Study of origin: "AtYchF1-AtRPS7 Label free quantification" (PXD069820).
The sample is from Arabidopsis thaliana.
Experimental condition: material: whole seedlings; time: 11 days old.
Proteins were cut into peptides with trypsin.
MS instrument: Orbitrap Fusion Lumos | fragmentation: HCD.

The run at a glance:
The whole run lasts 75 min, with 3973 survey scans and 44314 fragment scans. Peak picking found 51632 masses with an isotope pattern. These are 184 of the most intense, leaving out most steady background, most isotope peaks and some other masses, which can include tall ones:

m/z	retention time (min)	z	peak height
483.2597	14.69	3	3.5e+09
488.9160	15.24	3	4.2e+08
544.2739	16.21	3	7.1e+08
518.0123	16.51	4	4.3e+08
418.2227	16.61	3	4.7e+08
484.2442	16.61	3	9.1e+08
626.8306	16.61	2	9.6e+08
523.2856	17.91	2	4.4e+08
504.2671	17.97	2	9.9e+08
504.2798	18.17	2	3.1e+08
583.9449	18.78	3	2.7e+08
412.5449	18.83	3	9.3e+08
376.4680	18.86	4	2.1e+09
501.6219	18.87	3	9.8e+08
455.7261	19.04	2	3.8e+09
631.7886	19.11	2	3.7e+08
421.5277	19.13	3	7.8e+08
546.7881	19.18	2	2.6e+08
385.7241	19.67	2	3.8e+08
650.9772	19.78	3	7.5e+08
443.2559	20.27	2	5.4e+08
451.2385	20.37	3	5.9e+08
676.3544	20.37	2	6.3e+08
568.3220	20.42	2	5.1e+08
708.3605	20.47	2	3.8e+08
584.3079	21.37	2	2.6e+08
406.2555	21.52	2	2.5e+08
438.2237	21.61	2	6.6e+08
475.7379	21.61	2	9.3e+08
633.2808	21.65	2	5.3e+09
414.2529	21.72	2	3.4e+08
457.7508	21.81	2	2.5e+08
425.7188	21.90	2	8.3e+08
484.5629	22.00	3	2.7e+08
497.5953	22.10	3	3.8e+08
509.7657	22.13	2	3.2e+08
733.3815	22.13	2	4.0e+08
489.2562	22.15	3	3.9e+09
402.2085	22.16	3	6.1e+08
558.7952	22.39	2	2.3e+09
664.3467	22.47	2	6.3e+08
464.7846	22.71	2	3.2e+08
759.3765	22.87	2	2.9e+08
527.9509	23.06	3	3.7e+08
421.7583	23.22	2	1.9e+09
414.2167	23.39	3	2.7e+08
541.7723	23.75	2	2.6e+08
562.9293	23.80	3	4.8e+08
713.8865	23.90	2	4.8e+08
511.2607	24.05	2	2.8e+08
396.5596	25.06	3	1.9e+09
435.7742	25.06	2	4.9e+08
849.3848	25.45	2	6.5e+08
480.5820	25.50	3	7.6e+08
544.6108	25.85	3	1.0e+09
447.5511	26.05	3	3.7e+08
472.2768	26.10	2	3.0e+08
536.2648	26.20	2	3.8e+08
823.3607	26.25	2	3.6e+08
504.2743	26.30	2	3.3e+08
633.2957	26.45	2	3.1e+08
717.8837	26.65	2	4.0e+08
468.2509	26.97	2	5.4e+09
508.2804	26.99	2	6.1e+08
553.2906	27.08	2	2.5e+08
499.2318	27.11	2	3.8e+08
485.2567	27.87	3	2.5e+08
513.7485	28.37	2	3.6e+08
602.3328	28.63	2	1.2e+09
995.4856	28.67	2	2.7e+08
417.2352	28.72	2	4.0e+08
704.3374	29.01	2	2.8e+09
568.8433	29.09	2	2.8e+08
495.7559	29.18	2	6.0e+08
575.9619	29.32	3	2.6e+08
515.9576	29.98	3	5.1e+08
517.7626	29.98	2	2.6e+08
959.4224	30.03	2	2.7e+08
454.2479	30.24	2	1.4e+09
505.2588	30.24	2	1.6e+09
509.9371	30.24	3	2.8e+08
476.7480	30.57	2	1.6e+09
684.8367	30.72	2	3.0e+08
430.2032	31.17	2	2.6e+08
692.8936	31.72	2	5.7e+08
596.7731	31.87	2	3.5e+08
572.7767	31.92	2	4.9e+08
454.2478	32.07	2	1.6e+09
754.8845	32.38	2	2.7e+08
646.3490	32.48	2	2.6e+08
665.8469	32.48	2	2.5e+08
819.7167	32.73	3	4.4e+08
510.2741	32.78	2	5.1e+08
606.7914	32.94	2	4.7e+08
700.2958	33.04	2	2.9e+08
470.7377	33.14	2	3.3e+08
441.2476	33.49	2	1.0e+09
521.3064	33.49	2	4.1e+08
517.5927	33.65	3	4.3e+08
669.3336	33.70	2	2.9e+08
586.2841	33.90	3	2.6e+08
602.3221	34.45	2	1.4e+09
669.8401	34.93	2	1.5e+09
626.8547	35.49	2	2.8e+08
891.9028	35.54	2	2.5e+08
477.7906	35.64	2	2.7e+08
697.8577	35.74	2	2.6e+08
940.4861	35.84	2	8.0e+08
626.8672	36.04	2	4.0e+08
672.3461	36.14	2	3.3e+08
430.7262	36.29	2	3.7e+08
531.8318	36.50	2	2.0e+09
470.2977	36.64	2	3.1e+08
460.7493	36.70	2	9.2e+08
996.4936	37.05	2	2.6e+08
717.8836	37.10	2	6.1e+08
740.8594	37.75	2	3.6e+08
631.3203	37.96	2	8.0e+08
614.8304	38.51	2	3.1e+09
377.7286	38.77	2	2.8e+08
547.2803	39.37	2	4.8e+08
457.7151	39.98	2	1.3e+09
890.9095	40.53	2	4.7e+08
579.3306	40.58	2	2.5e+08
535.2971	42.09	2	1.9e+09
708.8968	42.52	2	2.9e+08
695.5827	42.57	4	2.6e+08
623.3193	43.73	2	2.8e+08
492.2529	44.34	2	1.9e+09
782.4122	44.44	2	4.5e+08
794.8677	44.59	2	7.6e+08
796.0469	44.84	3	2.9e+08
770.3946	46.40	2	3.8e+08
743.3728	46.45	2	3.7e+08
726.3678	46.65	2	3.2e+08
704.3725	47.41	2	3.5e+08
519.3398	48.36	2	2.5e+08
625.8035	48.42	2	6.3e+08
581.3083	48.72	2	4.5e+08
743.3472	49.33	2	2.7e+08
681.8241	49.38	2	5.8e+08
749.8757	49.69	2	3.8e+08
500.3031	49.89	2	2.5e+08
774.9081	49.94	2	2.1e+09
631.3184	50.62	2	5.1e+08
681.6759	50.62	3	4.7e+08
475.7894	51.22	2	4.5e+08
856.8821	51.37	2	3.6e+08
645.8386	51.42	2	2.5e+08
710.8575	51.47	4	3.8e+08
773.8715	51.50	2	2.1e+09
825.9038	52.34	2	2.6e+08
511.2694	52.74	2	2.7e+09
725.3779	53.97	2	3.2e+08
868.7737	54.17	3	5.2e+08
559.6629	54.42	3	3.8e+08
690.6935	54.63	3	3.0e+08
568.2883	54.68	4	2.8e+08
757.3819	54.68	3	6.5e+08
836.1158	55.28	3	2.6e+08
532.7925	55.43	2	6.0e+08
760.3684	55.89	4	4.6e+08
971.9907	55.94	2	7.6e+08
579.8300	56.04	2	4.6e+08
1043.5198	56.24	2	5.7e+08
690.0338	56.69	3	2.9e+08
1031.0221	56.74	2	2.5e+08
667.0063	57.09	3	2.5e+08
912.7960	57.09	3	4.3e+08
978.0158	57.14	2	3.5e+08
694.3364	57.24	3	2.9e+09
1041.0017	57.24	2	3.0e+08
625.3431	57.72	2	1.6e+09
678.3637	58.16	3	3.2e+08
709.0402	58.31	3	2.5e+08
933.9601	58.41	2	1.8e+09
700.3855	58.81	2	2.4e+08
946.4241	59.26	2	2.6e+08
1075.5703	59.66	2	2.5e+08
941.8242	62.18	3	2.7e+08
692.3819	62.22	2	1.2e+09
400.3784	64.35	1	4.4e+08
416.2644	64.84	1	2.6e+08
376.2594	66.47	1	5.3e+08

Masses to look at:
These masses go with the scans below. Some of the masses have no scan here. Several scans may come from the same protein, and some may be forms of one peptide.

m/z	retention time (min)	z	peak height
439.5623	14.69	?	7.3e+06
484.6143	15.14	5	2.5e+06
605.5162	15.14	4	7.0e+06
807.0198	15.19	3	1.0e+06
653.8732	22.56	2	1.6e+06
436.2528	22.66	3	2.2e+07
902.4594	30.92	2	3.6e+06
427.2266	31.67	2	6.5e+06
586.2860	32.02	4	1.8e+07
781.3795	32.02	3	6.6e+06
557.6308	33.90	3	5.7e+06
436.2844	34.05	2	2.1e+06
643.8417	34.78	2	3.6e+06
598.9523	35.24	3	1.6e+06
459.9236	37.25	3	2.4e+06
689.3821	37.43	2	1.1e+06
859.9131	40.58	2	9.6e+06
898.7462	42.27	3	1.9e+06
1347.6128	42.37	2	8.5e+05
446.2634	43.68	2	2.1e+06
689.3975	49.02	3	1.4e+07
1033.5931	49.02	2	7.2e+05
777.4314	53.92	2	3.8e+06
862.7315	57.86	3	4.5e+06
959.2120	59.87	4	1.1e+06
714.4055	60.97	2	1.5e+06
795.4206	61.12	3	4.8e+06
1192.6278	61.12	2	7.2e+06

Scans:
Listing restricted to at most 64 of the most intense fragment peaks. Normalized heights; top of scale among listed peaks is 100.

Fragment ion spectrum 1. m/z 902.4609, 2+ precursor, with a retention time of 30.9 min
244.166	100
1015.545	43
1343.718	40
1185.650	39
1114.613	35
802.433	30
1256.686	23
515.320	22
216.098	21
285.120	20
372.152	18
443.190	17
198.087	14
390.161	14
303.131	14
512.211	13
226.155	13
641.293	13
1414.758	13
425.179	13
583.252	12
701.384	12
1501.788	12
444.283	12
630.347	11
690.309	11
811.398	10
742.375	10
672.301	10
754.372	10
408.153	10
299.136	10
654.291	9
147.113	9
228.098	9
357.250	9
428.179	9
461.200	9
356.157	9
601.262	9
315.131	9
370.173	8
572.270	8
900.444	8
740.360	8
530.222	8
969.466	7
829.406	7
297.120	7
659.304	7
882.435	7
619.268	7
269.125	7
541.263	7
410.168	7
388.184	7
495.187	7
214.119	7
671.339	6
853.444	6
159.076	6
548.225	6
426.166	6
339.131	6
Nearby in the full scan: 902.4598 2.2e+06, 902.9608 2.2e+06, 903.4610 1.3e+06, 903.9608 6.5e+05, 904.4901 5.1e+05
Putative IDs:
- SSQSASAAVNVTADASIPK	0.98
Source protein: NADPH-dependent alkenal/one oxidoreductase, chloroplastic (AOR, Q9ZUC1)
Peaks accounted for: 147.113 y1 +K | 244.166 y2 +P | 357.250 y3 +I | 444.283 y4 +S | 515.320 y5 +A | 630.347 y6 +D | 701.384 y7 +A | 802.433 y8 +T | 1015.545 y10 +NV | 1114.613 y11 +V | 1185.650 y12 +A | 1256.686 y13 +A | 1343.718 y14 +S | 1414.758 y15 +A | 1501.788 y16 +S | 303.131 b3 +SSQ | 390.161 b4 +S | 461.200 b5 +A | 619.268 b7 +SA | 690.309 b8 +A | 226.155 y2-H2O | 285.120 b3-H2O | 372.152 b4-H2O | 443.190 b5-H2O | 530.222 b6-H2O | 601.262 b7-H2O | 672.301 b8-H2O | 159.076 int(SA) | 198.087 int(SQ-H2O) | 214.119 int(VN) | 216.098 int(SQ)

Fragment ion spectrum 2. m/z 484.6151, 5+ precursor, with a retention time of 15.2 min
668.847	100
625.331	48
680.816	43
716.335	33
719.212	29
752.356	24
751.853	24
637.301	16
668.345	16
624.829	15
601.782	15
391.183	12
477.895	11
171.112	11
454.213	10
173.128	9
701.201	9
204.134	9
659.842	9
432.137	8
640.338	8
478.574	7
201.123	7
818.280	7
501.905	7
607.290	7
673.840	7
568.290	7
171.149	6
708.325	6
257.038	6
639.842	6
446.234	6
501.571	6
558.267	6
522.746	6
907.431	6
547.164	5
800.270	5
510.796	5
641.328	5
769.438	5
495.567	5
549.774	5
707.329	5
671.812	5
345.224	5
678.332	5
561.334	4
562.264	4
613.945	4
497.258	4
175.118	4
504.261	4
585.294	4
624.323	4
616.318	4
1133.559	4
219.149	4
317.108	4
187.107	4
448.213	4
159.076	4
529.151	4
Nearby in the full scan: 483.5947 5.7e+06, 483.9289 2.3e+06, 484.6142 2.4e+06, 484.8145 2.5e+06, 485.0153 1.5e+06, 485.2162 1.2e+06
Putative IDs:
- SGGDDDGDVVAASASAHHEHIKDE	0.99
Source protein: Universal stress protein PHOS32 (PHOS32, Q8VYN9)
Peaks accounted for: 391.183 y3 +KDE | 641.328 y5 +HI | 907.431 y7 +HE | 454.213 y7++ | 522.746 y8++ +H | 558.267 y9++ +A | 601.782 y10++ +S | 637.301 y11++ +A | 680.816 y12++ +S | 716.335 y13++ +A | 477.895 y13+++ | 751.853 y14++ +A | 501.571 y14+++ | 317.108 b4 | 432.137 b5 +D | 547.164 b6 +D | 719.212 b8 +GD | 818.280 b9 +V | 752.356 y6-H2O | 671.812 y12-H2O++ | 707.329 y13-H2O++ | 529.151 b6-H2O | 701.201 b8-H2O | 800.270 b9-H2O | 159.076 int(AS) | 171.112 int(VA) | 501.905 y14+++ iso1

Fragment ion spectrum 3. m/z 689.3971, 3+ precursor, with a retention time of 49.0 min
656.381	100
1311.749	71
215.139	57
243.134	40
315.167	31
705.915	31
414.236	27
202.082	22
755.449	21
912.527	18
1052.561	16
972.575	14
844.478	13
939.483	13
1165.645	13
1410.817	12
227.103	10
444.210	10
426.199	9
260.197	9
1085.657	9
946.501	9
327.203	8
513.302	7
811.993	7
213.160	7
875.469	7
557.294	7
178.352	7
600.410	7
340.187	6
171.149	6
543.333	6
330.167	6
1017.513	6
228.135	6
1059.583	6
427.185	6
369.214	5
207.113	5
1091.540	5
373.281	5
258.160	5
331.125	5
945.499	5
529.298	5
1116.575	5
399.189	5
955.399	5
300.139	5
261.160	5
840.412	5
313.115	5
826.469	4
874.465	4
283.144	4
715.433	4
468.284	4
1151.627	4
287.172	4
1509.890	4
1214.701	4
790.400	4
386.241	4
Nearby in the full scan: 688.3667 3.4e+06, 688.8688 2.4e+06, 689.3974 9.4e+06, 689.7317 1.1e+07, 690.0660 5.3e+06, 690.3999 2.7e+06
Putative IDs:
- LESNIVVPEIKEDQVLIK	0.99
Source protein: NADPH-dependent alkenal/one oxidoreductase, chloroplastic (AOR, Q9ZUC1)
Peaks accounted for: 260.197 y2 +IK | 373.281 y3 +L | 600.410 y5 +QV | 715.433 y6 +D | 844.478 y7 +E | 972.575 y8 +K | 1085.657 y9 +I | 543.333 y9++ | 1214.701 y10 +E | 1311.749 y11 +P | 656.381 y11++ | 1410.817 y12 +V | 705.915 y12++ | 1509.890 y13 +V | 755.449 y13++ | 811.993 y14++ +I | 912.527 y16++ +SN | 243.134 b2 +LE | 330.167 b3 +S | 444.210 b4 +N | 557.294 b5 +I | 826.469 y7-H2O | 426.199 b4-H2O | 427.185 b4-NH3 | 215.139 a2 | 529.298 a5 | 202.082 int(SN) | 213.160 int(IV) | 227.103 int(PE) | 228.135 int(NI) | 313.115 int(ESN-H2O) | 315.167 int(SNI) | 327.203 int(NIV) | 331.125 int(ESN) | 340.187 int(PEI) | 414.236 int(SNIV) | 468.284 int(PEIK)

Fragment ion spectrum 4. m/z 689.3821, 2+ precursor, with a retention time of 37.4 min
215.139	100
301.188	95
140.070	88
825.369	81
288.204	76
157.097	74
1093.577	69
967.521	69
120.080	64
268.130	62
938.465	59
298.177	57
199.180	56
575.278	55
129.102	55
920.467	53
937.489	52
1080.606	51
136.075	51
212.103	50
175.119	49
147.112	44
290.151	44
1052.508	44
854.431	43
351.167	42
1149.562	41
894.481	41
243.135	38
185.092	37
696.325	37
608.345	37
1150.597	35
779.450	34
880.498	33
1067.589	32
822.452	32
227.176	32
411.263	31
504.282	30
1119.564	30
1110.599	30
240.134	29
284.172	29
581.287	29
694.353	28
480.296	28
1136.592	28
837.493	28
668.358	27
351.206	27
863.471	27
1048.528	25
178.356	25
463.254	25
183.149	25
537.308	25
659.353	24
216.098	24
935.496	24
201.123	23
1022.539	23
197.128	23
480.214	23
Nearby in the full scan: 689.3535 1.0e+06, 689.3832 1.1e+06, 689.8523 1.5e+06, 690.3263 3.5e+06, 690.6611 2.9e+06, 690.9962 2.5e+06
Putative IDs:
- SPILLEMNPVHK	0.99
Source protein: Glutathione S-transferase U25 (GSTU25, Q9SHH7)
Peaks accounted for: 147.112 y1 +K | 284.172 y2 +H | 480.296 y4 +PV | 854.431 y7 +EMN | 967.521 y8 +L | 1080.606 y9 +L | 185.092 b2 +SP | 298.177 b3 +I | 411.263 b4 +L | 129.102 y1-H2O | 157.097 a2

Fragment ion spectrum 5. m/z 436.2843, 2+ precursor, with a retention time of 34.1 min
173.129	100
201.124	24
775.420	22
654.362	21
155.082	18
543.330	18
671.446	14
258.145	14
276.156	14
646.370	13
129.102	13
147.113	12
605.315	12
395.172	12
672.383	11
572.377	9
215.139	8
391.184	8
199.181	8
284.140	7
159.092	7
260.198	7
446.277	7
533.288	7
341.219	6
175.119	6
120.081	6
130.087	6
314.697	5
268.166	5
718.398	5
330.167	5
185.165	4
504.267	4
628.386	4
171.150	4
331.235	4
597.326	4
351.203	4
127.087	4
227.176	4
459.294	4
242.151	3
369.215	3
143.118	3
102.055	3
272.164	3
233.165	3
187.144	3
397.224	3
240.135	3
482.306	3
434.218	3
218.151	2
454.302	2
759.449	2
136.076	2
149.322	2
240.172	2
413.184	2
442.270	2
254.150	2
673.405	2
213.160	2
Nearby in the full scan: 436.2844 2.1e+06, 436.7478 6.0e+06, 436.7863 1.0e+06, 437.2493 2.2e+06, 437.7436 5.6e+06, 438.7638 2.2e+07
Putative IDs:
- SLVIQLAK	0.99
Source protein: NADPH-dependent alkenal/one oxidoreductase, chloroplastic (AOR, Q9ZUC1)
Peaks accounted for: 147.113 y1 +K | 218.151 y2 +A | 331.235 y3 +L | 459.294 y4 +Q | 572.377 y5 +I | 671.446 y6 +V | 201.124 b2 +SL | 129.102 y1-H2O | 130.087 y1-NH3 | 442.270 y4-NH3 | 173.129 a2 | 341.219 int(VIQ) | 454.302 int(LVIQ)

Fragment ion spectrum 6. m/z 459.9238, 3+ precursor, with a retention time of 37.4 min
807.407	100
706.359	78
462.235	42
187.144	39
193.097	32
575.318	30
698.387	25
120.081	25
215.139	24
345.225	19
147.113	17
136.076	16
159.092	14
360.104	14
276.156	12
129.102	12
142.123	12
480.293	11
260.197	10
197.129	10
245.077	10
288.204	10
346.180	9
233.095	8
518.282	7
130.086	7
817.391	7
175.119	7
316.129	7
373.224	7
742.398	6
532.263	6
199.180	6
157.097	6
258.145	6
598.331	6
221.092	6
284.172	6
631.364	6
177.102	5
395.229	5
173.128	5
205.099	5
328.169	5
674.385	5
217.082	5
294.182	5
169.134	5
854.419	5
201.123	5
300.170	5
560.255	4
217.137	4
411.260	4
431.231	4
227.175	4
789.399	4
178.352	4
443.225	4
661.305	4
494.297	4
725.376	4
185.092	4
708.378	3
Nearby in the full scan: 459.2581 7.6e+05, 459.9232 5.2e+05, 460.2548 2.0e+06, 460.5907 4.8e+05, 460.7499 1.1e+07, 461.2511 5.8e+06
The same neutral mass as scan 4, at another charge and at about the same time. Recurring here: scan 4's b2, b4, y1, y2, y4 and y7.
Putative IDs:
- SPILLEMNPVHK	0.90
Source protein: Glutathione S-transferase U25 (GSTU25, Q9SHH7)
Peaks accounted for: 147.113 y1 +K | 284.172 y2 +H | 480.293 y4 +PV | 725.376 y6 +MN | 854.419 y7 +E | 185.092 b2 +SP | 411.260 b4 +IL | 129.102 y1-H2O | 130.086 y1-NH3 | 157.097 a2

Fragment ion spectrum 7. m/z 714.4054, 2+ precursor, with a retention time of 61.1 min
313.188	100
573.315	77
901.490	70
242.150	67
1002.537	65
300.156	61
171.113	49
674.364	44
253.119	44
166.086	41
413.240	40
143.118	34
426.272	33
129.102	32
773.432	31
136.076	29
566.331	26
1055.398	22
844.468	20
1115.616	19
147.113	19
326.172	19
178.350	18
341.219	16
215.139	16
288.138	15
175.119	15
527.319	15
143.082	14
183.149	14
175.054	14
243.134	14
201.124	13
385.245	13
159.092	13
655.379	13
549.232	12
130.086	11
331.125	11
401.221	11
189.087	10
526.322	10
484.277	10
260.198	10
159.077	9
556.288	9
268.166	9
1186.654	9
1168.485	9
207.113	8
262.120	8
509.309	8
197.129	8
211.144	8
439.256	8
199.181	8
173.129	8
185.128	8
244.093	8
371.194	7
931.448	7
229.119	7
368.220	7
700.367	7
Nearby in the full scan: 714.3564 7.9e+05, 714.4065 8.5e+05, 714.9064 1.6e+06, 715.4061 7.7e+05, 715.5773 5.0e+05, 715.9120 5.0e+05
Putative IDs:
- (+43.01)-VVALTGAVTPPGFR	0.90
Source protein: NADPH-dependent alkenal/one oxidoreductase, chloroplastic (AOR, Q9ZUC1)
Peaks accounted for: 175.119 y1 +R | 573.315 y5 | 674.364 y6 +T | 773.432 y7 +V | 844.468 y8 +A | 901.490 y9 +G | 1002.537 y10 +T | 1115.616 y11 +L | 1186.654 y12 +A | 143.082 b1 +(+43.01)-V | 242.150 b2 +V | 313.188 b3 +A | 426.272 b4 +L | 527.319 b5 +T | 655.379 b7 +GA | 556.288 y5-NH3 | 509.309 b5-H2O | 566.331 b6-H2O | 143.118 int(VA-CO) | 159.077 int(TG) | 171.113 int(VA) | 173.129 int(VT-CO) | 185.128 int(AL) | 197.129 int(LT-H2O) | 201.124 int(VT) | 215.139 int(LT) | 385.245 int(VALT)

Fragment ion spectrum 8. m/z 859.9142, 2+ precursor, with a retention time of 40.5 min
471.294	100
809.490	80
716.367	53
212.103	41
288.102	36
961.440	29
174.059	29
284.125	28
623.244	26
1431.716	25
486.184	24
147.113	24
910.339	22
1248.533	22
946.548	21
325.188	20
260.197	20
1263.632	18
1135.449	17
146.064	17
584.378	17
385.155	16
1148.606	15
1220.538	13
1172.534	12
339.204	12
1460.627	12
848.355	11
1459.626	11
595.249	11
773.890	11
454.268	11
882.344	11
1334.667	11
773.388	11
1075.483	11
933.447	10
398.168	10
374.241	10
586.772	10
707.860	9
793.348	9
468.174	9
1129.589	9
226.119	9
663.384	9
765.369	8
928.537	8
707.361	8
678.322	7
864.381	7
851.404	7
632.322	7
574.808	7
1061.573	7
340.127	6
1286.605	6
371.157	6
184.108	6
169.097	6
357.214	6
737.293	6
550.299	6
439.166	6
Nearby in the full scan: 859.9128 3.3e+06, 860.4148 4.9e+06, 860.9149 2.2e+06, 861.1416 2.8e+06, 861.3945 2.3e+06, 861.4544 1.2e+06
Putative IDs:
- (+42.01)-MNPADSDHPQLPNIK	0.99
Source protein: Universal stress protein PHOS32 (PHOS32, Q8VYN9)
Peaks accounted for: 147.113 y1 +K | 260.197 y2 +I | 374.241 y3 +N | 471.294 y4 +P | 584.378 y5 +L | 809.490 y7 +PQ | 946.548 y8 +H | 1061.573 y9 +D | 1148.606 y10 +S | 574.808 y10++ | 1263.632 y11 +D | 632.322 y11++ | 1334.667 y12 +A | 1431.716 y13 +P | 716.367 y13++ | 773.388 y14++ +N | 174.059 b1 +(+42.01)-M | 288.102 b2 +N | 385.155 b3 +P | 910.339 b8 | 1135.449 b10 +PQ | 1248.533 b11 +L | 1459.626 b13 +PN | 357.214 y3-NH3 | 454.268 y4-NH3 | 707.361 y13-H2O++ | 439.166 b4-NH3 | 146.064 a1 | 882.344 a8 | 1220.538 a11 | 851.404 parent-NH3++ | 169.097 int(PA) | 184.108 int(NP-CO) | 212.103 int(NP) | 226.119 int(PQ) | 284.125 int(PAD) | 325.188 int(LPN) | 339.204 int(PQL) | 340.127 int(SDH) | 371.157 int(PADS) | 398.168 int(NPAD) | 486.184 int(PADSD) | 550.299 int(PQLPN) | 623.244 int(PADSDH) | 663.384 int(PQLPNI) | 707.860 y13-H2O++ iso1 | 773.890 y14++ iso1 | 1460.627 b13 iso1

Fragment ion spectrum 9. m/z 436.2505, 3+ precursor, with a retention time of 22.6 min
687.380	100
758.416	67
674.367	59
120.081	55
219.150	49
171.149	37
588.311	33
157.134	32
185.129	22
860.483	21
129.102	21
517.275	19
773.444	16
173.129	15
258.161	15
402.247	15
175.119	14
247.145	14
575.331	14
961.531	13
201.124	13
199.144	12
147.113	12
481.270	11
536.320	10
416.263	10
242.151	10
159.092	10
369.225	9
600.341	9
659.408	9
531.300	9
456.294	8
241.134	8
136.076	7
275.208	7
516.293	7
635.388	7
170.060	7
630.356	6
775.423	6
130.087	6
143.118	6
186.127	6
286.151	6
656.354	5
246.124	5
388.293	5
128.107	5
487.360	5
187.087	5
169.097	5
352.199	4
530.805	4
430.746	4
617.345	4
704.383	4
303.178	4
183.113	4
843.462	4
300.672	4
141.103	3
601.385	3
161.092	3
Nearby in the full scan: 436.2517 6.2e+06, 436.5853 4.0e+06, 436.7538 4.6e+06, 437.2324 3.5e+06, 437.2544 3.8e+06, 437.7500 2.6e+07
Putative IDs:
- FVVTSNGDVLKK	0.99
Source protein: NADPH-dependent alkenal/one oxidoreductase, chloroplastic (AOR, Q9ZUC1)
Peaks accounted for: 147.113 y1 +K | 275.208 y2 +K | 388.293 y3 +L | 487.360 y4 +V | 659.408 y6 +GD | 860.483 y8 +SN | 430.746 y8++ | 961.531 y9 +T | 481.270 y9++ | 530.805 y10++ +V | 247.145 b2 +FV | 129.102 y1-H2O | 130.087 y1-NH3 | 843.462 y8-NH3 | 219.150 a2 | 120.081 imm F

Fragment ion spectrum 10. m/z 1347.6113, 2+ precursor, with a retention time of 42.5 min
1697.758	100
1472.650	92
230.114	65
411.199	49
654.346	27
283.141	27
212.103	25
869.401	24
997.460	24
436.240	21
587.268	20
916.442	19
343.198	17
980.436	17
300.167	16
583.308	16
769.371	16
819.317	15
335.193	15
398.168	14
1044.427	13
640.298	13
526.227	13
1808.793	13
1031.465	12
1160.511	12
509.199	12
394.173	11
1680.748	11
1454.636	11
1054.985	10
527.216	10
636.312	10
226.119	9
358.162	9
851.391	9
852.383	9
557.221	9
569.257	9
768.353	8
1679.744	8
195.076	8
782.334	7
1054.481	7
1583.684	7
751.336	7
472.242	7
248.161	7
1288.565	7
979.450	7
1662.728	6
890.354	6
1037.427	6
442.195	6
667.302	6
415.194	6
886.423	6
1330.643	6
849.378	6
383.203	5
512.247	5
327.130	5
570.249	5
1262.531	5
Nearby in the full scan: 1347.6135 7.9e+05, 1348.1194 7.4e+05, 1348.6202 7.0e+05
Putative IDs:
- TQIEDPNAQPQPSQEDFDAFTSTK	0.99
Source protein: Universal stress protein PHOS32 (PHOS32, Q8VYN9)
Peaks accounted for: 248.161 y2 +TK | 335.193 y3 +S | 436.240 y4 +T | 583.308 y5 +F | 654.346 y6 +A | 769.371 y7 +D | 916.442 y8 +F | 1031.465 y9 +D | 1160.511 y10 +E | 1288.565 y11 +Q | 1472.650 y13 +PS | 1697.758 y15 +PQ | 1054.481 y19++ | 230.114 b2 +TQ | 343.198 b3 +I | 472.242 b4 +E | 587.268 b5 +D | 869.401 b8 +PNA | 997.460 b9 +Q | 1454.636 y13-H2O | 1583.684 y14-NH3 | 1679.744 y15-H2O | 1680.748 y15-NH3 | 1808.793 y16-NH3 | 212.103 b2-H2O | 569.257 b5-H2O | 851.391 b8-H2O | 979.450 b9-H2O | 980.436 b9-NH3 | 226.119 int(QP) | 283.141 int(PNA) | 327.130 int(DPN) | 358.162 int(IED) | 398.168 int(DPNA) | 411.199 int(PNAQ) | 442.195 int(PSQE) | 557.221 int(PSQED) | 636.312 int(PNAQPQ) | 667.302 int(PQPSQE) | 1054.985 y19++ iso1

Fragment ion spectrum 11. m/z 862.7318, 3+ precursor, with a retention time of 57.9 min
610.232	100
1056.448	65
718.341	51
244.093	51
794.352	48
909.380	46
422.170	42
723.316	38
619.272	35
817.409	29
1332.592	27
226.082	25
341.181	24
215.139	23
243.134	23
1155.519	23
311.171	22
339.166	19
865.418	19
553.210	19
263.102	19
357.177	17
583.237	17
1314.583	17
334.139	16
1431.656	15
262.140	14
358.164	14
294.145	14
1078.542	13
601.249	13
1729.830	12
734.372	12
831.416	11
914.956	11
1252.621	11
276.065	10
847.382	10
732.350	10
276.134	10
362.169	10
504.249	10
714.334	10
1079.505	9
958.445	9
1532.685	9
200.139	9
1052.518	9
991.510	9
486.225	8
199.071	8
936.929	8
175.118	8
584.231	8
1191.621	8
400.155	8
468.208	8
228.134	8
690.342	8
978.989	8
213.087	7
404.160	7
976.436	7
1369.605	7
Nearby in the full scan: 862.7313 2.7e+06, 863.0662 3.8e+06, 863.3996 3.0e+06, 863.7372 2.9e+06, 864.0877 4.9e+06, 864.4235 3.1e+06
Putative IDs:
- ENIEDLPDKYDVVFDAIGMC(+57.02)DK	0.99
Source protein: NADPH-dependent alkenal/one oxidoreductase, chloroplastic (AOR, Q9ZUC1)
Peaks accounted for: 262.140 y2 +DK | 422.170 y3 +C(+57.02) | 553.210 y4 +M | 610.232 y5 +G | 723.316 y6 +I | 794.352 y7 +A | 909.380 y8 +D | 1056.448 y9 +F | 1155.519 y10 +V | 1369.605 y12 +DV | 1532.685 y13 +Y | 936.929 y16++ +PDK | 244.093 b2 +EN | 357.177 b3 +I | 601.249 b5 +ED | 714.334 b6 +L | 1332.592 b11 | 1431.656 b12 +V | 404.160 y3-H2O | 226.082 b2-H2O | 339.166 b3-H2O | 468.208 b4-H2O | 583.237 b5-H2O | 1314.583 b11-H2O | 200.139 int(NI-CO) | 213.087 int(PD) | 215.139 int(IE-CO) | 228.134 int(NI) | 243.134 int(IE) | 263.102 int(FD) | 276.065 int(C(+57.02)D) | 334.139 int(FDA) | 341.181 int(PDK) | 358.164 int(IED) | 362.169 int(VFD) | 504.249 int(PDKY) | 619.272 int(PDKYD) | 718.341 int(PDKYDV)

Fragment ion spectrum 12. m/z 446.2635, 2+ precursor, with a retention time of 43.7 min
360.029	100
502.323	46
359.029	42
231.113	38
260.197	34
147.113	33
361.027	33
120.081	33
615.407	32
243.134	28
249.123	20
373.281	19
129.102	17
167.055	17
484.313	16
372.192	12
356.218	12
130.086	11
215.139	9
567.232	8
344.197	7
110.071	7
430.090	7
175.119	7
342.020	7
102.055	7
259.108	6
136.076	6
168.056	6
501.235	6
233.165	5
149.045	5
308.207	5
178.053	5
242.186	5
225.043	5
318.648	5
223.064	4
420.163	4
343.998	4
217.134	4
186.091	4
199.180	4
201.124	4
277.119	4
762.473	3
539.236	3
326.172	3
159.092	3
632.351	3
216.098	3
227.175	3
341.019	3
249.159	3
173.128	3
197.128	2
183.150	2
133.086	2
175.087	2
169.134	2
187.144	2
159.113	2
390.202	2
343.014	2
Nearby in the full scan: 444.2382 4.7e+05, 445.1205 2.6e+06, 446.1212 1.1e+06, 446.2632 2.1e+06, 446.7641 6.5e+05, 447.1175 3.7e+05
Putative IDs:
- EFIEILK	0.99
Source protein: Glutathione S-transferase U25 (GSTU25, Q9SHH7) (or a close relative)
Peaks accounted for: 147.113 y1 +K | 260.197 y2 +L | 373.281 y3 +I | 502.323 y4 +E | 615.407 y5 +I | 308.207 y5++ | 762.473 y6 +F | 277.119 b2 +EF | 390.202 b3 +I | 129.102 y1-H2O | 130.086 y1-NH3 | 242.186 y2-H2O | 484.313 y4-H2O | 259.108 b2-H2O | 372.192 b3-H2O | 501.235 b4-H2O | 102.055 a1 | 249.123 a2 | 356.218 int(IEI) | 120.081 imm F

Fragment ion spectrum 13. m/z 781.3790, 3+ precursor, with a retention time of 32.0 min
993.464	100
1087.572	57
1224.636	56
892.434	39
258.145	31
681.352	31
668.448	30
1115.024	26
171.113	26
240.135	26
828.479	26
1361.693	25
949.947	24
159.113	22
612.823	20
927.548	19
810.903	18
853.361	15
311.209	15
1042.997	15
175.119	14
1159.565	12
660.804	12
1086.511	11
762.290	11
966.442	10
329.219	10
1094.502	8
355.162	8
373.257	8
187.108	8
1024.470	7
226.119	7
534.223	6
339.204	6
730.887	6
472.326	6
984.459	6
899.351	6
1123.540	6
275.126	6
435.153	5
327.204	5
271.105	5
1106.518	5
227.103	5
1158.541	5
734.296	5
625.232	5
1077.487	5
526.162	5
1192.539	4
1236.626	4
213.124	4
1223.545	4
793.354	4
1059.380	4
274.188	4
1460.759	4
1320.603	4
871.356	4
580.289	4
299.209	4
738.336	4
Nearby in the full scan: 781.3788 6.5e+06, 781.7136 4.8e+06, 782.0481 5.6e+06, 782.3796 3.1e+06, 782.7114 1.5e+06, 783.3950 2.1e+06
Putative IDs:
- LGSVSDYC(+57.02)VHHC(+57.02)VC(+57.02)PVVVVR	0.99
Source protein: Universal stress protein PHOS32 (PHOS32, Q8VYN9) (or a close relative)
Peaks accounted for: 175.119 y1 +R | 274.188 y2 +V | 373.257 y3 +V | 472.326 y4 +V | 668.448 y6 +PV | 828.479 y7 +C(+57.02) | 927.548 y8 +V | 1087.572 y9 +C(+57.02) | 1224.636 y10 +H | 612.823 y10++ | 1361.693 y11 +H | 681.352 y11++ | 1460.759 y12 +V | 730.887 y12++ | 810.903 y13++ +C(+57.02) | 892.434 y14++ +Y | 949.947 y15++ +D | 993.464 y16++ +S | 1042.997 y17++ +V | 1086.511 y18++ +S | 1115.024 y19++ +G | 171.113 b2 +LG | 258.145 b3 +S | 984.459 y16-H2O++ | 1106.518 y19-NH3++ | 240.135 b3-H2O | 339.204 b4-H2O | 159.113 int(SV-CO) | 187.108 int(SV) | 275.126 int(HH) | 526.162 int(SDYC(+57.02)) | 534.223 int(C(+57.02)VHH)

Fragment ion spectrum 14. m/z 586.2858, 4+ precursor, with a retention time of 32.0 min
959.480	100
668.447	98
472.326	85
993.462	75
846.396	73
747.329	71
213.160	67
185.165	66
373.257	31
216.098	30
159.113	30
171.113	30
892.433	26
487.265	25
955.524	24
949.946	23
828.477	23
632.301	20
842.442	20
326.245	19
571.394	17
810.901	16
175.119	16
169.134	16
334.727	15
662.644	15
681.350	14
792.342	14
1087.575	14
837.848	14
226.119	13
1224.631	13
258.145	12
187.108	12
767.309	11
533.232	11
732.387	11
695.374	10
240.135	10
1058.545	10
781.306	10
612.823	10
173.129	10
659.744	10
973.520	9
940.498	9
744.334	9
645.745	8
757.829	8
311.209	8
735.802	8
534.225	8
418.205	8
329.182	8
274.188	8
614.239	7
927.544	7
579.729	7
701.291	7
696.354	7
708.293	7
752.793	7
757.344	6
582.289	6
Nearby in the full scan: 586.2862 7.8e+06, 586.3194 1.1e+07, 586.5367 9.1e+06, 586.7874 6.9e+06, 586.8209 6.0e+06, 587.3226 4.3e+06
Same neutral mass as scan 13, in a different charge state and at about the same time. Recurring here: scan 13's y9, y10, y10++, y11++, y13++, y14++, y15++ and y16++.
Putative IDs:
- LGSVSDYC(+57.02)VHHC(+57.02)VC(+57.02)PVVVVR	0.99
Source protein: Universal stress protein PHOS32 (PHOS32, Q8VYN9) (or a close relative)
Peaks accounted for: 175.119 y1 +R | 274.188 y2 +V | 373.257 y3 +V | 472.326 y4 +V | 571.394 y5 +V | 668.447 y6 +P | 334.727 y6++ | 828.477 y7 +C(+57.02) | 927.544 y8 +V | 1087.575 y9 +C(+57.02) | 1224.631 y10 +H | 612.823 y10++ | 681.350 y11++ +H | 810.901 y13++ +C(+57.02)V | 892.433 y14++ +Y | 949.946 y15++ +D | 993.462 y16++ +S | 662.644 y16+++ | 171.113 b2 +LG | 258.145 b3 +S | 708.293 b12++ | 757.829 b13++ +V | 837.848 b14++ +C(+57.02) | 240.135 b3-H2O | 159.113 int(SV-CO) | 187.108 int(SV) | 534.225 int(C(+57.02)VHH)
Likely also present: IVIVDVDENR/2 at m/z 586.32, with 213.160 b2 | 326.245 b3 | 418.205 y3 | 533.232 y4 | 632.301 y5 | 747.329 y6 | 846.396 y7 | 959.480 y8 | 1058.545 y9

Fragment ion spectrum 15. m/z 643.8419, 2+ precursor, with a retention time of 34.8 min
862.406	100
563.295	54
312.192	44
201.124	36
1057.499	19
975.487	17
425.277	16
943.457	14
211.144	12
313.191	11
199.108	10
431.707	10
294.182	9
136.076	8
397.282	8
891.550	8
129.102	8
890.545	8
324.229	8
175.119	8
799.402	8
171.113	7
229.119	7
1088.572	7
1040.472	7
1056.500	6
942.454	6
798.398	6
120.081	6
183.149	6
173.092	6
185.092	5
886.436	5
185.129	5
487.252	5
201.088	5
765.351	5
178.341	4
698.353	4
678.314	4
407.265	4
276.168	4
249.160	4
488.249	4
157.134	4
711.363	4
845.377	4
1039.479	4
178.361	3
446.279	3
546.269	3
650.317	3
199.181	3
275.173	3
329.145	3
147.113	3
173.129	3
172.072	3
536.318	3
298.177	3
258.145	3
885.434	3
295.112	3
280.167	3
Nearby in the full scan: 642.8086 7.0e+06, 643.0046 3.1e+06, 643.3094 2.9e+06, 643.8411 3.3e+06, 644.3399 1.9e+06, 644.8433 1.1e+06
Putative IDs:
- TPLLPSDPYQR	0.99
Source protein: Glutathione S-transferase U25 (GSTU25, Q9SHH7)
Peaks accounted for: 175.119 y1 +R | 563.295 y4 +PYQ | 678.314 y5 +D | 765.351 y6 +S | 862.406 y7 +P | 431.707 y7++ | 975.487 y8 +L | 488.249 y8++ | 1088.572 y9 +L | 199.108 b2 +TP | 312.192 b3 +L | 425.277 b4 +L | 546.269 y4-NH3 | 845.377 y7-NH3 | 294.182 b3-H2O | 407.265 b4-H2O | 171.113 a2 | 397.282 a4 | 183.149 int(PL-CO) | 185.092 int(PS) | 211.144 int(PL) | 280.167 int(LPS-H2O) | 298.177 int(LPS) | 324.229 int(PLL) | 136.076 imm Y

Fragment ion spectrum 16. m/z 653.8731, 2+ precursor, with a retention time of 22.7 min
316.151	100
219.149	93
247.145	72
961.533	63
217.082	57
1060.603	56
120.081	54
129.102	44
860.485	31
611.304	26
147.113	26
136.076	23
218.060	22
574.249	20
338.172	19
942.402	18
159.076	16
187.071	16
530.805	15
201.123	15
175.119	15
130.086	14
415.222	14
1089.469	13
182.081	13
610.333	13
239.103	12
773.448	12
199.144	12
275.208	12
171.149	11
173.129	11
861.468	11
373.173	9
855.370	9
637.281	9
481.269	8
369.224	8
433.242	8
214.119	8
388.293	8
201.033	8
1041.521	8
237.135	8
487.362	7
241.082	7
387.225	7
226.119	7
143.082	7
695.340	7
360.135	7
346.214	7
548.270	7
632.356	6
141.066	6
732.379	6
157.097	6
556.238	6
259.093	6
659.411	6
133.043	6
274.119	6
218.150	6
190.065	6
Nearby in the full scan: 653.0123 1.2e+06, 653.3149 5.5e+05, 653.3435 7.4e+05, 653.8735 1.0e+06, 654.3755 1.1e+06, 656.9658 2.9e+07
Same neutral mass as scan 9, in a different charge state and at about the same time. The peaks in common include that scan's y2, y3, y4, y6, y8, y9, y9++ and y10++.
Putative IDs:
- FVVTSNGDVLKK	0.99
Source protein: NADPH-dependent alkenal/one oxidoreductase, chloroplastic (AOR, Q9ZUC1)
Peaks accounted for: 147.113 y1 +K | 275.208 y2 +K | 388.293 y3 +L | 487.362 y4 +V | 659.411 y6 +GD | 773.448 y7 +N | 860.485 y8 +S | 961.533 y9 +T | 481.269 y9++ | 1060.603 y10 +V | 530.805 y10++ | 247.145 b2 +FV | 346.214 b3 +V | 129.102 y1-H2O | 130.086 y1-NH3 | 219.149 a2 | 171.149 int(VV-CO) | 173.129 int(VT-CO) | 199.144 int(VV) | 201.123 int(VT) | 387.225 int(VVTS) | 120.081 imm F

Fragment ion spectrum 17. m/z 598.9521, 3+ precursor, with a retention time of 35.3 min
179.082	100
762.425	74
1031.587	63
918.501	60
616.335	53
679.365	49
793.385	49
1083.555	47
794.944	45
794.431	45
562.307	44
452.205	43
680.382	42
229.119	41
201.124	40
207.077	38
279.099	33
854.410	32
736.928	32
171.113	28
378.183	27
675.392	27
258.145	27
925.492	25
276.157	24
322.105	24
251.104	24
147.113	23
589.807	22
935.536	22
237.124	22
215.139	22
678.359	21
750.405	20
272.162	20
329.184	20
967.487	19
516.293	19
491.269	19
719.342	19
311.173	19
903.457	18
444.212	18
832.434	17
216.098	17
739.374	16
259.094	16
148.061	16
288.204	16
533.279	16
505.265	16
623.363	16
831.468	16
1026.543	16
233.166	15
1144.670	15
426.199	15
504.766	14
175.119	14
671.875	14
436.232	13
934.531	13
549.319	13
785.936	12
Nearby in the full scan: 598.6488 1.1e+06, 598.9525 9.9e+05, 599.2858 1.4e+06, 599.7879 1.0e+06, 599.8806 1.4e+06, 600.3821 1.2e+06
Putative IDs:
- GLDHLHDDVDELNFR	0.90
Source protein: SNAP25 homologous protein SNAP33 (SNAP33, Q9S7P9)
Peaks accounted for: 175.119 y1 +R | 436.232 y3 +NF | 549.319 y4 +L | 678.359 y5 +E | 793.385 y6 +D | 171.113 b2 +GL | 452.205 b8++ | 258.145 a3
Likely also present: IGTYSLALC(+57.02)AK/2 at m/z 598.82, with 147.113 y1 | 272.162 b3 | 378.183 y3 | 491.269 y4 | 562.307 y5 | 675.392 y6 | 762.425 y7 | 1083.555 y10

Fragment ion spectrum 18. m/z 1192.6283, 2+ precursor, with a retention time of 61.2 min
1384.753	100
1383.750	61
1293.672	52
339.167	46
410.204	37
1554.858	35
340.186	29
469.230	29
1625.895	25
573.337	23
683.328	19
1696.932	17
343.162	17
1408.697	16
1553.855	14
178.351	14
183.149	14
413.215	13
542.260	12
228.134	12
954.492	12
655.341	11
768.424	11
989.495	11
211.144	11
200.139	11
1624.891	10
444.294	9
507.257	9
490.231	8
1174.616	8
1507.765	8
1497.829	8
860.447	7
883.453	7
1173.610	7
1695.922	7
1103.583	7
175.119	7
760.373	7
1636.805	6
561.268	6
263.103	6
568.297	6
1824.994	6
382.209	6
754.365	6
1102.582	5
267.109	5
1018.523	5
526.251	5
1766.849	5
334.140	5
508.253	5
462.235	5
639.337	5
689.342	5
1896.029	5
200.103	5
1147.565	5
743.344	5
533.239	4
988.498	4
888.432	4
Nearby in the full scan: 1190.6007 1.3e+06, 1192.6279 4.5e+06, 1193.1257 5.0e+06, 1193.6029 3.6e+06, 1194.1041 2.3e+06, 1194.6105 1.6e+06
Putative IDs:
- NIDFAQAAGLPLAIETADEGLVR	0.99
Source protein: NADPH-dependent alkenal/one oxidoreductase, chloroplastic (AOR, Q9ZUC1)
Peaks accounted for: 175.119 y1 +R | 444.294 y4 +GLV | 573.337 y5 +E | 860.447 y8 +TAD | 989.495 y9 +E | 1102.582 y10 +I | 1173.610 y11 +A | 1383.750 y13 +PL | 1553.855 y15 +GL | 1624.891 y16 +A | 1695.922 y17 +A | 228.134 b2 +NI | 343.162 b3 +D | 490.231 b4 +F | 561.268 b5 +A | 768.424 y15-H2O++ | 200.139 a2 | 462.235 a4 | 200.103 int(AAG) | 334.140 int(DFA) | 1103.583 y10 iso1 | 1174.616 y11 iso1 | 1384.753 y13 iso1

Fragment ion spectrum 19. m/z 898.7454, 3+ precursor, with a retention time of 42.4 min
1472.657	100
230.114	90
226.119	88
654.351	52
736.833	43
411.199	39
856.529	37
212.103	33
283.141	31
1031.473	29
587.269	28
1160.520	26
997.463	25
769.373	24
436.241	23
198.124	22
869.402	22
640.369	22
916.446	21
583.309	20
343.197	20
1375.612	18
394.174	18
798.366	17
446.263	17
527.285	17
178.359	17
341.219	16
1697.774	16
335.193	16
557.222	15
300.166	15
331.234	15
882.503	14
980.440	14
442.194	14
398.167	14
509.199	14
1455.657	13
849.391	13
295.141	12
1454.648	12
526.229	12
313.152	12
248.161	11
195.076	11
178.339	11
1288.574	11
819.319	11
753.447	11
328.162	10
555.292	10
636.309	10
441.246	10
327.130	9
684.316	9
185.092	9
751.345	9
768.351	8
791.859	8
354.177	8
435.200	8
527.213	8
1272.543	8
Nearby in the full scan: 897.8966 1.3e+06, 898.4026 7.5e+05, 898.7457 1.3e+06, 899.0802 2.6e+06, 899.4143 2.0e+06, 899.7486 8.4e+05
Same neutral mass as scan 10, in a different charge state and at about the same time. Shared peaks include that scan's y6, y7, y8, y9, y10, y11, y13 and y15.
Putative IDs:
- TQIEDPNAQPQPSQEDFDAFTSTK	0.99
Source protein: Universal stress protein PHOS32 (PHOS32, Q8VYN9)
Peaks accounted for: 248.161 y2 +TK | 335.193 y3 +S | 436.241 y4 +T | 583.309 y5 +F | 654.351 y6 +A | 769.373 y7 +D | 916.446 y8 +F | 1031.473 y9 +D | 1160.520 y10 +E | 1288.574 y11 +Q | 1375.612 y12 +S | 1472.657 y13 +P | 736.833 y13++ | 1697.774 y15 +PQ | 849.391 y15++ | 230.114 b2 +TQ | 343.197 b3 +I | 587.269 b5 +ED | 684.316 b6 +P | 798.366 b7 +N | 869.402 b8 +A | 997.463 b9 +Q | 1454.648 y13-H2O | 791.859 y14-H2O++ | 212.103 b2-H2O | 980.440 b9-NH3 | 185.092 int(PS) | 198.124 int(QP-CO) | 226.119 int(QP) | 283.141 int(PNA) | 295.141 int(QPS-H2O) | 313.152 int(QPS) | 327.130 int(DPN) | 354.177 int(QPQ) | 398.167 int(DPNA) | 411.199 int(PNAQ) | 442.194 int(PSQE) | 557.222 int(PSQED) | 636.309 int(PNAQPQ) | 1455.657 y13-H2O iso1

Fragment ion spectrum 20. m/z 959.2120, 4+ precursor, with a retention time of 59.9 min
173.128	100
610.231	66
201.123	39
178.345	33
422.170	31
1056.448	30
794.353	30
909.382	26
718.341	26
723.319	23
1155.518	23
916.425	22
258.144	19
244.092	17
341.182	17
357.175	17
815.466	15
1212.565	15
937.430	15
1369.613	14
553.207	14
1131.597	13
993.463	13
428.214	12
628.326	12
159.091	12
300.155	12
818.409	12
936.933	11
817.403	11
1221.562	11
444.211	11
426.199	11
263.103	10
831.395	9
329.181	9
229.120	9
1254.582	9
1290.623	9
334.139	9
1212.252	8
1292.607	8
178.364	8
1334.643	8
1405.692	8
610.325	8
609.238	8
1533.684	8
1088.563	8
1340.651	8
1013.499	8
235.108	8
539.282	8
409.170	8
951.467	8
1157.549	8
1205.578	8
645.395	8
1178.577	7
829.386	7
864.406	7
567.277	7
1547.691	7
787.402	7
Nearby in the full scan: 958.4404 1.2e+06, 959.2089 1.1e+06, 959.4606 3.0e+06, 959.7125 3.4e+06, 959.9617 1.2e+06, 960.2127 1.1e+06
Against scan 11, the neutral mass is about 1247.65 Da heavier. The peaks in common include that scan's y5, y6, y7, y8, y9, y10, y12 and y16++.
Putative IDs:
- SLGADLAIDYTKENIEDLPDKYDVVFDAIGMC(+57.02)DK	0.99
Source protein: NADPH-dependent alkenal/one oxidoreductase, chloroplastic (AOR, Q9ZUC1)
Peaks accounted for: 422.170 y3 +C(+57.02)DK | 553.207 y4 +M | 610.231 y5 +G | 723.319 y6 +I | 794.353 y7 +A | 909.382 y8 +D | 1056.448 y9 +F | 1155.518 y10 +V | 1254.582 y11 +V | 1369.613 y12 +D | 936.933 y16++ | 993.463 y17++ +L | 201.123 b2 +SL | 258.144 b3 +G | 329.181 b4 +A | 444.211 b5 +D | 628.326 b7 +LA | 1290.623 b23++ | 426.199 b5-H2O | 539.282 b6-H2O | 610.325 b7-H2O | 916.425 b17-NH3++ | 173.128 a2 | 229.120 int(DL) | 235.108 int(FD-CO) | 244.092 int(EN) | 263.103 int(FD) | 300.155 int(ADL) | 334.139 int(FDA) | 341.182 int(PDK) | 357.175 int(ENI) | 718.341 int(PDKYDV) | 937.430 y16++ iso1

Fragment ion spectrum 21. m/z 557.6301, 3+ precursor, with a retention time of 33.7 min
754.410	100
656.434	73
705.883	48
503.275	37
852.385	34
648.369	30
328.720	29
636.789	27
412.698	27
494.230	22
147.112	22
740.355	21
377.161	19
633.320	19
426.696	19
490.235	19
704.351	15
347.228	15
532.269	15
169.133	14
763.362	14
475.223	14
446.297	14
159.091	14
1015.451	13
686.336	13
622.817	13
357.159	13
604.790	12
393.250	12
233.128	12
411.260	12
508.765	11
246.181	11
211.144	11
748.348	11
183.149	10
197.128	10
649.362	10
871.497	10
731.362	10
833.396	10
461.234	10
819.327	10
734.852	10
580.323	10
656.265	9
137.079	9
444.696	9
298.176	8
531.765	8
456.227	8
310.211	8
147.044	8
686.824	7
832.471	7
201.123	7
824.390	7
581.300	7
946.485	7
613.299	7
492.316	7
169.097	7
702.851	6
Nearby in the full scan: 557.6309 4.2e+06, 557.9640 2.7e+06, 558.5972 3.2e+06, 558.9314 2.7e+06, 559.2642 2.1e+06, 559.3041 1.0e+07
Putative IDs:
- YPDDRDGPVPIVTVK	0.99
Source protein: Universal stress protein PHOS32 (PHOS32, Q8VYN9)
Peaks accounted for: 147.112 y1 +K | 246.181 y2 +V | 347.228 y3 +T | 446.297 y4 +V | 656.434 y6 +PI | 328.720 y6++ | 648.369 y12++ | 705.883 y13++ +D | 754.410 y14++ +P | 503.275 y14+++ | 819.327 b7 | 1015.451 b9 +PV | 613.299 b11++ +PI | 704.351 b13-H2O++ | 233.128 a2 | 310.211 int(VPI) | 411.260 int(PIVT) | 656.265 int(PDDRDG)
Likely also present: IRFYC(+57.02)WDTAGQEK/3 at m/z 558.60, with 461.234 y4 | 532.269 y5 | 580.323 b4 | 633.320 y6 | 740.355 b5 | 748.348 y7

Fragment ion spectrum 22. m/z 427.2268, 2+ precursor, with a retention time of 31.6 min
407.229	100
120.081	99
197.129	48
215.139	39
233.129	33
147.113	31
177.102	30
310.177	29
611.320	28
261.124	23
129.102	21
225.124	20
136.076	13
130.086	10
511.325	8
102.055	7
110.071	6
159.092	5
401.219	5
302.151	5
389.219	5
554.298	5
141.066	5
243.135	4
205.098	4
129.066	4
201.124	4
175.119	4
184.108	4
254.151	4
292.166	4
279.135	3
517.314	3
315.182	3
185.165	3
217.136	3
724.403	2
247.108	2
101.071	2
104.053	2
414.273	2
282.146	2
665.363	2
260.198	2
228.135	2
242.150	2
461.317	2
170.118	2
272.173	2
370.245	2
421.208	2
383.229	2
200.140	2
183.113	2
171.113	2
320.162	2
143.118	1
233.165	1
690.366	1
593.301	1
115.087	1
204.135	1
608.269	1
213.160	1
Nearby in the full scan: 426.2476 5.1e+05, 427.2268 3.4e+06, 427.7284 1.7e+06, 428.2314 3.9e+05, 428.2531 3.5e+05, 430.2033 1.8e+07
Putative IDs:
- ELGFPYK	0.99
Source protein: Universal stress protein PHOS32 (PHOS32, Q8VYN9)
Peaks accounted for: 147.113 y1 +K | 310.177 y2 +Y | 407.229 y3 +P | 554.298 y4 +F | 611.320 y5 +G | 724.403 y6 +L | 243.135 b2 +EL | 129.102 y1-H2O | 130.086 y1-NH3 | 292.166 y2-H2O | 389.219 y3-H2O | 225.124 b2-H2O | 282.146 b3-H2O | 102.055 a1 | 215.139 a2 | 143.118 int(LG-CO) | 171.113 int(LG) | 177.102 int(GF-CO) | 205.098 int(GF) | 233.129 int(PY-CO) | 261.124 int(PY) | 302.151 int(GFP) | 120.081 imm F | 136.076 imm Y

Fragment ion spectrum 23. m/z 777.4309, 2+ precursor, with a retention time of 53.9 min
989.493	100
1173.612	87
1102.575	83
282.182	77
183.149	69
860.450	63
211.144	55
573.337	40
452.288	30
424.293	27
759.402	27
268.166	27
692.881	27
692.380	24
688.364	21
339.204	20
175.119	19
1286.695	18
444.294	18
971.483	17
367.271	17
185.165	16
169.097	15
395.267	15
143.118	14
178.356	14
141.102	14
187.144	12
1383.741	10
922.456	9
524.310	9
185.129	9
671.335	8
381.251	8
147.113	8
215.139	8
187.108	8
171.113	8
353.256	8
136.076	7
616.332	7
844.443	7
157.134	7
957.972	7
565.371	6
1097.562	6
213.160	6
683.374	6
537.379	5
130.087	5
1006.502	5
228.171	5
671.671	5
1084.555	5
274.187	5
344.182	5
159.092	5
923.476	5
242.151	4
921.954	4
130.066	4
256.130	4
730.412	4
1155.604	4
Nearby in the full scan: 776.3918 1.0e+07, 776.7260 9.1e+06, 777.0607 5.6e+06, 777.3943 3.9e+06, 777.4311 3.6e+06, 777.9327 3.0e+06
Against scan 18, the neutral mass is about 830.39 Da lighter. Shared peaks include scan 18's y1, y4, y5, y8, y9, y10, y11 and y13.
Putative IDs:
- GLPLAIETADEGLVR	0.99
Source protein: NADPH-dependent alkenal/one oxidoreductase, chloroplastic (AOR, Q9ZUC1)
Peaks accounted for: 175.119 y1 +R | 274.187 y2 +V | 444.294 y4 +GL | 573.337 y5 +E | 688.364 y6 +D | 759.402 y7 +A | 860.450 y8 +T | 989.493 y9 +E | 1102.575 y10 +I | 1173.612 y11 +A | 1286.695 y12 +L | 1383.741 y13 +P | 692.380 y13++ | 171.113 b2 +GL | 268.166 b3 +P | 381.251 b4 +L | 452.288 b5 +A | 565.371 b6 +I | 671.335 y6-NH3 | 971.483 y9-H2O | 1155.604 y11-H2O | 683.374 y13-H2O++ | 143.118 a2 | 353.256 a4 | 424.293 a5 | 537.379 a6 | 157.134 int(LA-CO) | 183.149 int(LP-CO) | 185.129 int(LA) | 185.165 int(LV-CO) | 211.144 int(LP) | 213.160 int(LV) | 282.182 int(PLA) | 344.182 int(IET) | 395.267 int(LPLA) | 524.310 int(PLAIE) | 692.881 y13++ iso1

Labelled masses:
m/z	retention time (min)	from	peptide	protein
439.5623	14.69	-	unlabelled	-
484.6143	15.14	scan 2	SGGDDDGDVVAASASAHHEHIKDE	PHOS32
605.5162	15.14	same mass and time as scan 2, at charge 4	SGGDDDGDVVAASASAHHEHIKDE	PHOS32
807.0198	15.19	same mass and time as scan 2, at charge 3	SGGDDDGDVVAASASAHHEHIKDE	PHOS32
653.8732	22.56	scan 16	FVVTSNGDVLKK	AOR
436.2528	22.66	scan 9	FVVTSNGDVLKK	AOR
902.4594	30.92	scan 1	SSQSASAAVNVTADASIPK	AOR
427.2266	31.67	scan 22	ELGFPYK	PHOS32
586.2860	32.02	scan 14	LGSVSDYC(+57.02)VHHC(+57.02)VC(+57.02)PVVVVR	PHOS32 (or a close relative)
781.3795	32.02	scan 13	LGSVSDYC(+57.02)VHHC(+57.02)VC(+57.02)PVVVVR	PHOS32 (or a close relative)
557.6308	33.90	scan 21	YPDDRDGPVPIVTVK	PHOS32
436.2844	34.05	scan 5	SLVIQLAK	AOR
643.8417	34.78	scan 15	TPLLPSDPYQR	GSTU25
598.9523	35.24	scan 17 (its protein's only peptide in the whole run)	GLDHLHDDVDELNFR	SNAP33 (rests on one peptide)
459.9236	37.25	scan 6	SPILLEMNPVHK	GSTU25
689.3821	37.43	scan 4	SPILLEMNPVHK	GSTU25
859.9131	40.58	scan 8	(+42.01)-MNPADSDHPQLPNIK	PHOS32
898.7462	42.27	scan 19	TQIEDPNAQPQPSQEDFDAFTSTK	PHOS32
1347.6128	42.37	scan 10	TQIEDPNAQPQPSQEDFDAFTSTK	PHOS32
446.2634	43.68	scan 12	EFIEILK	GSTU25 (or a close relative)
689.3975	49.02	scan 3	LESNIVVPEIKEDQVLIK	AOR
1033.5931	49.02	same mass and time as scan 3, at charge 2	LESNIVVPEIKEDQVLIK	AOR
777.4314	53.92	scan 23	GLPLAIETADEGLVR	AOR
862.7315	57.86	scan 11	ENIEDLPDKYDVVFDAIGMC(+57.02)DK	AOR
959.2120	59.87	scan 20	SLGADLAIDYTKENIEDLPDKYDVVFDAIGMC(+57.02)DK	AOR
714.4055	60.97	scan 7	(+43.01)-VVALTGAVTPPGFR	AOR
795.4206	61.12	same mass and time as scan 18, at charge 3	NIDFAQAAGLPLAIETADEGLVR	AOR
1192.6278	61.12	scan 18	NIDFAQAAGLPLAIETADEGLVR	AOR

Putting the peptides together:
- Scans 1, 3, 5, 7, 9, 11, 16, 18, 20 and 23: 9 peptides of NADPH-dependent alkenal/one oxidoreductase, chloroplastic (AOR, Q9ZUC1). These scans cover residues 58-76, 94-111, 199-221, 241-248, 270-303 and 314-339 of its 386 residues.
- Scans 2, 8, 10, 13, 14, 19, 21 and 22: 6 peptides of Universal stress protein PHOS32 (PHOS32, Q8VYN9). These scans cover residues 1-15, 101-124, 134-140 and 184-242 of its 242 residues. 1 of the peptides could also come from a close relative.
- Scans 4, 6, 12 and 15: 3 peptides of Glutathione S-transferase U25 (GSTU25, Q9SHH7). These scans cover residues 41-52, 82-92 and 127-133 of its 221 residues. 1 of the peptides could also come from a close relative.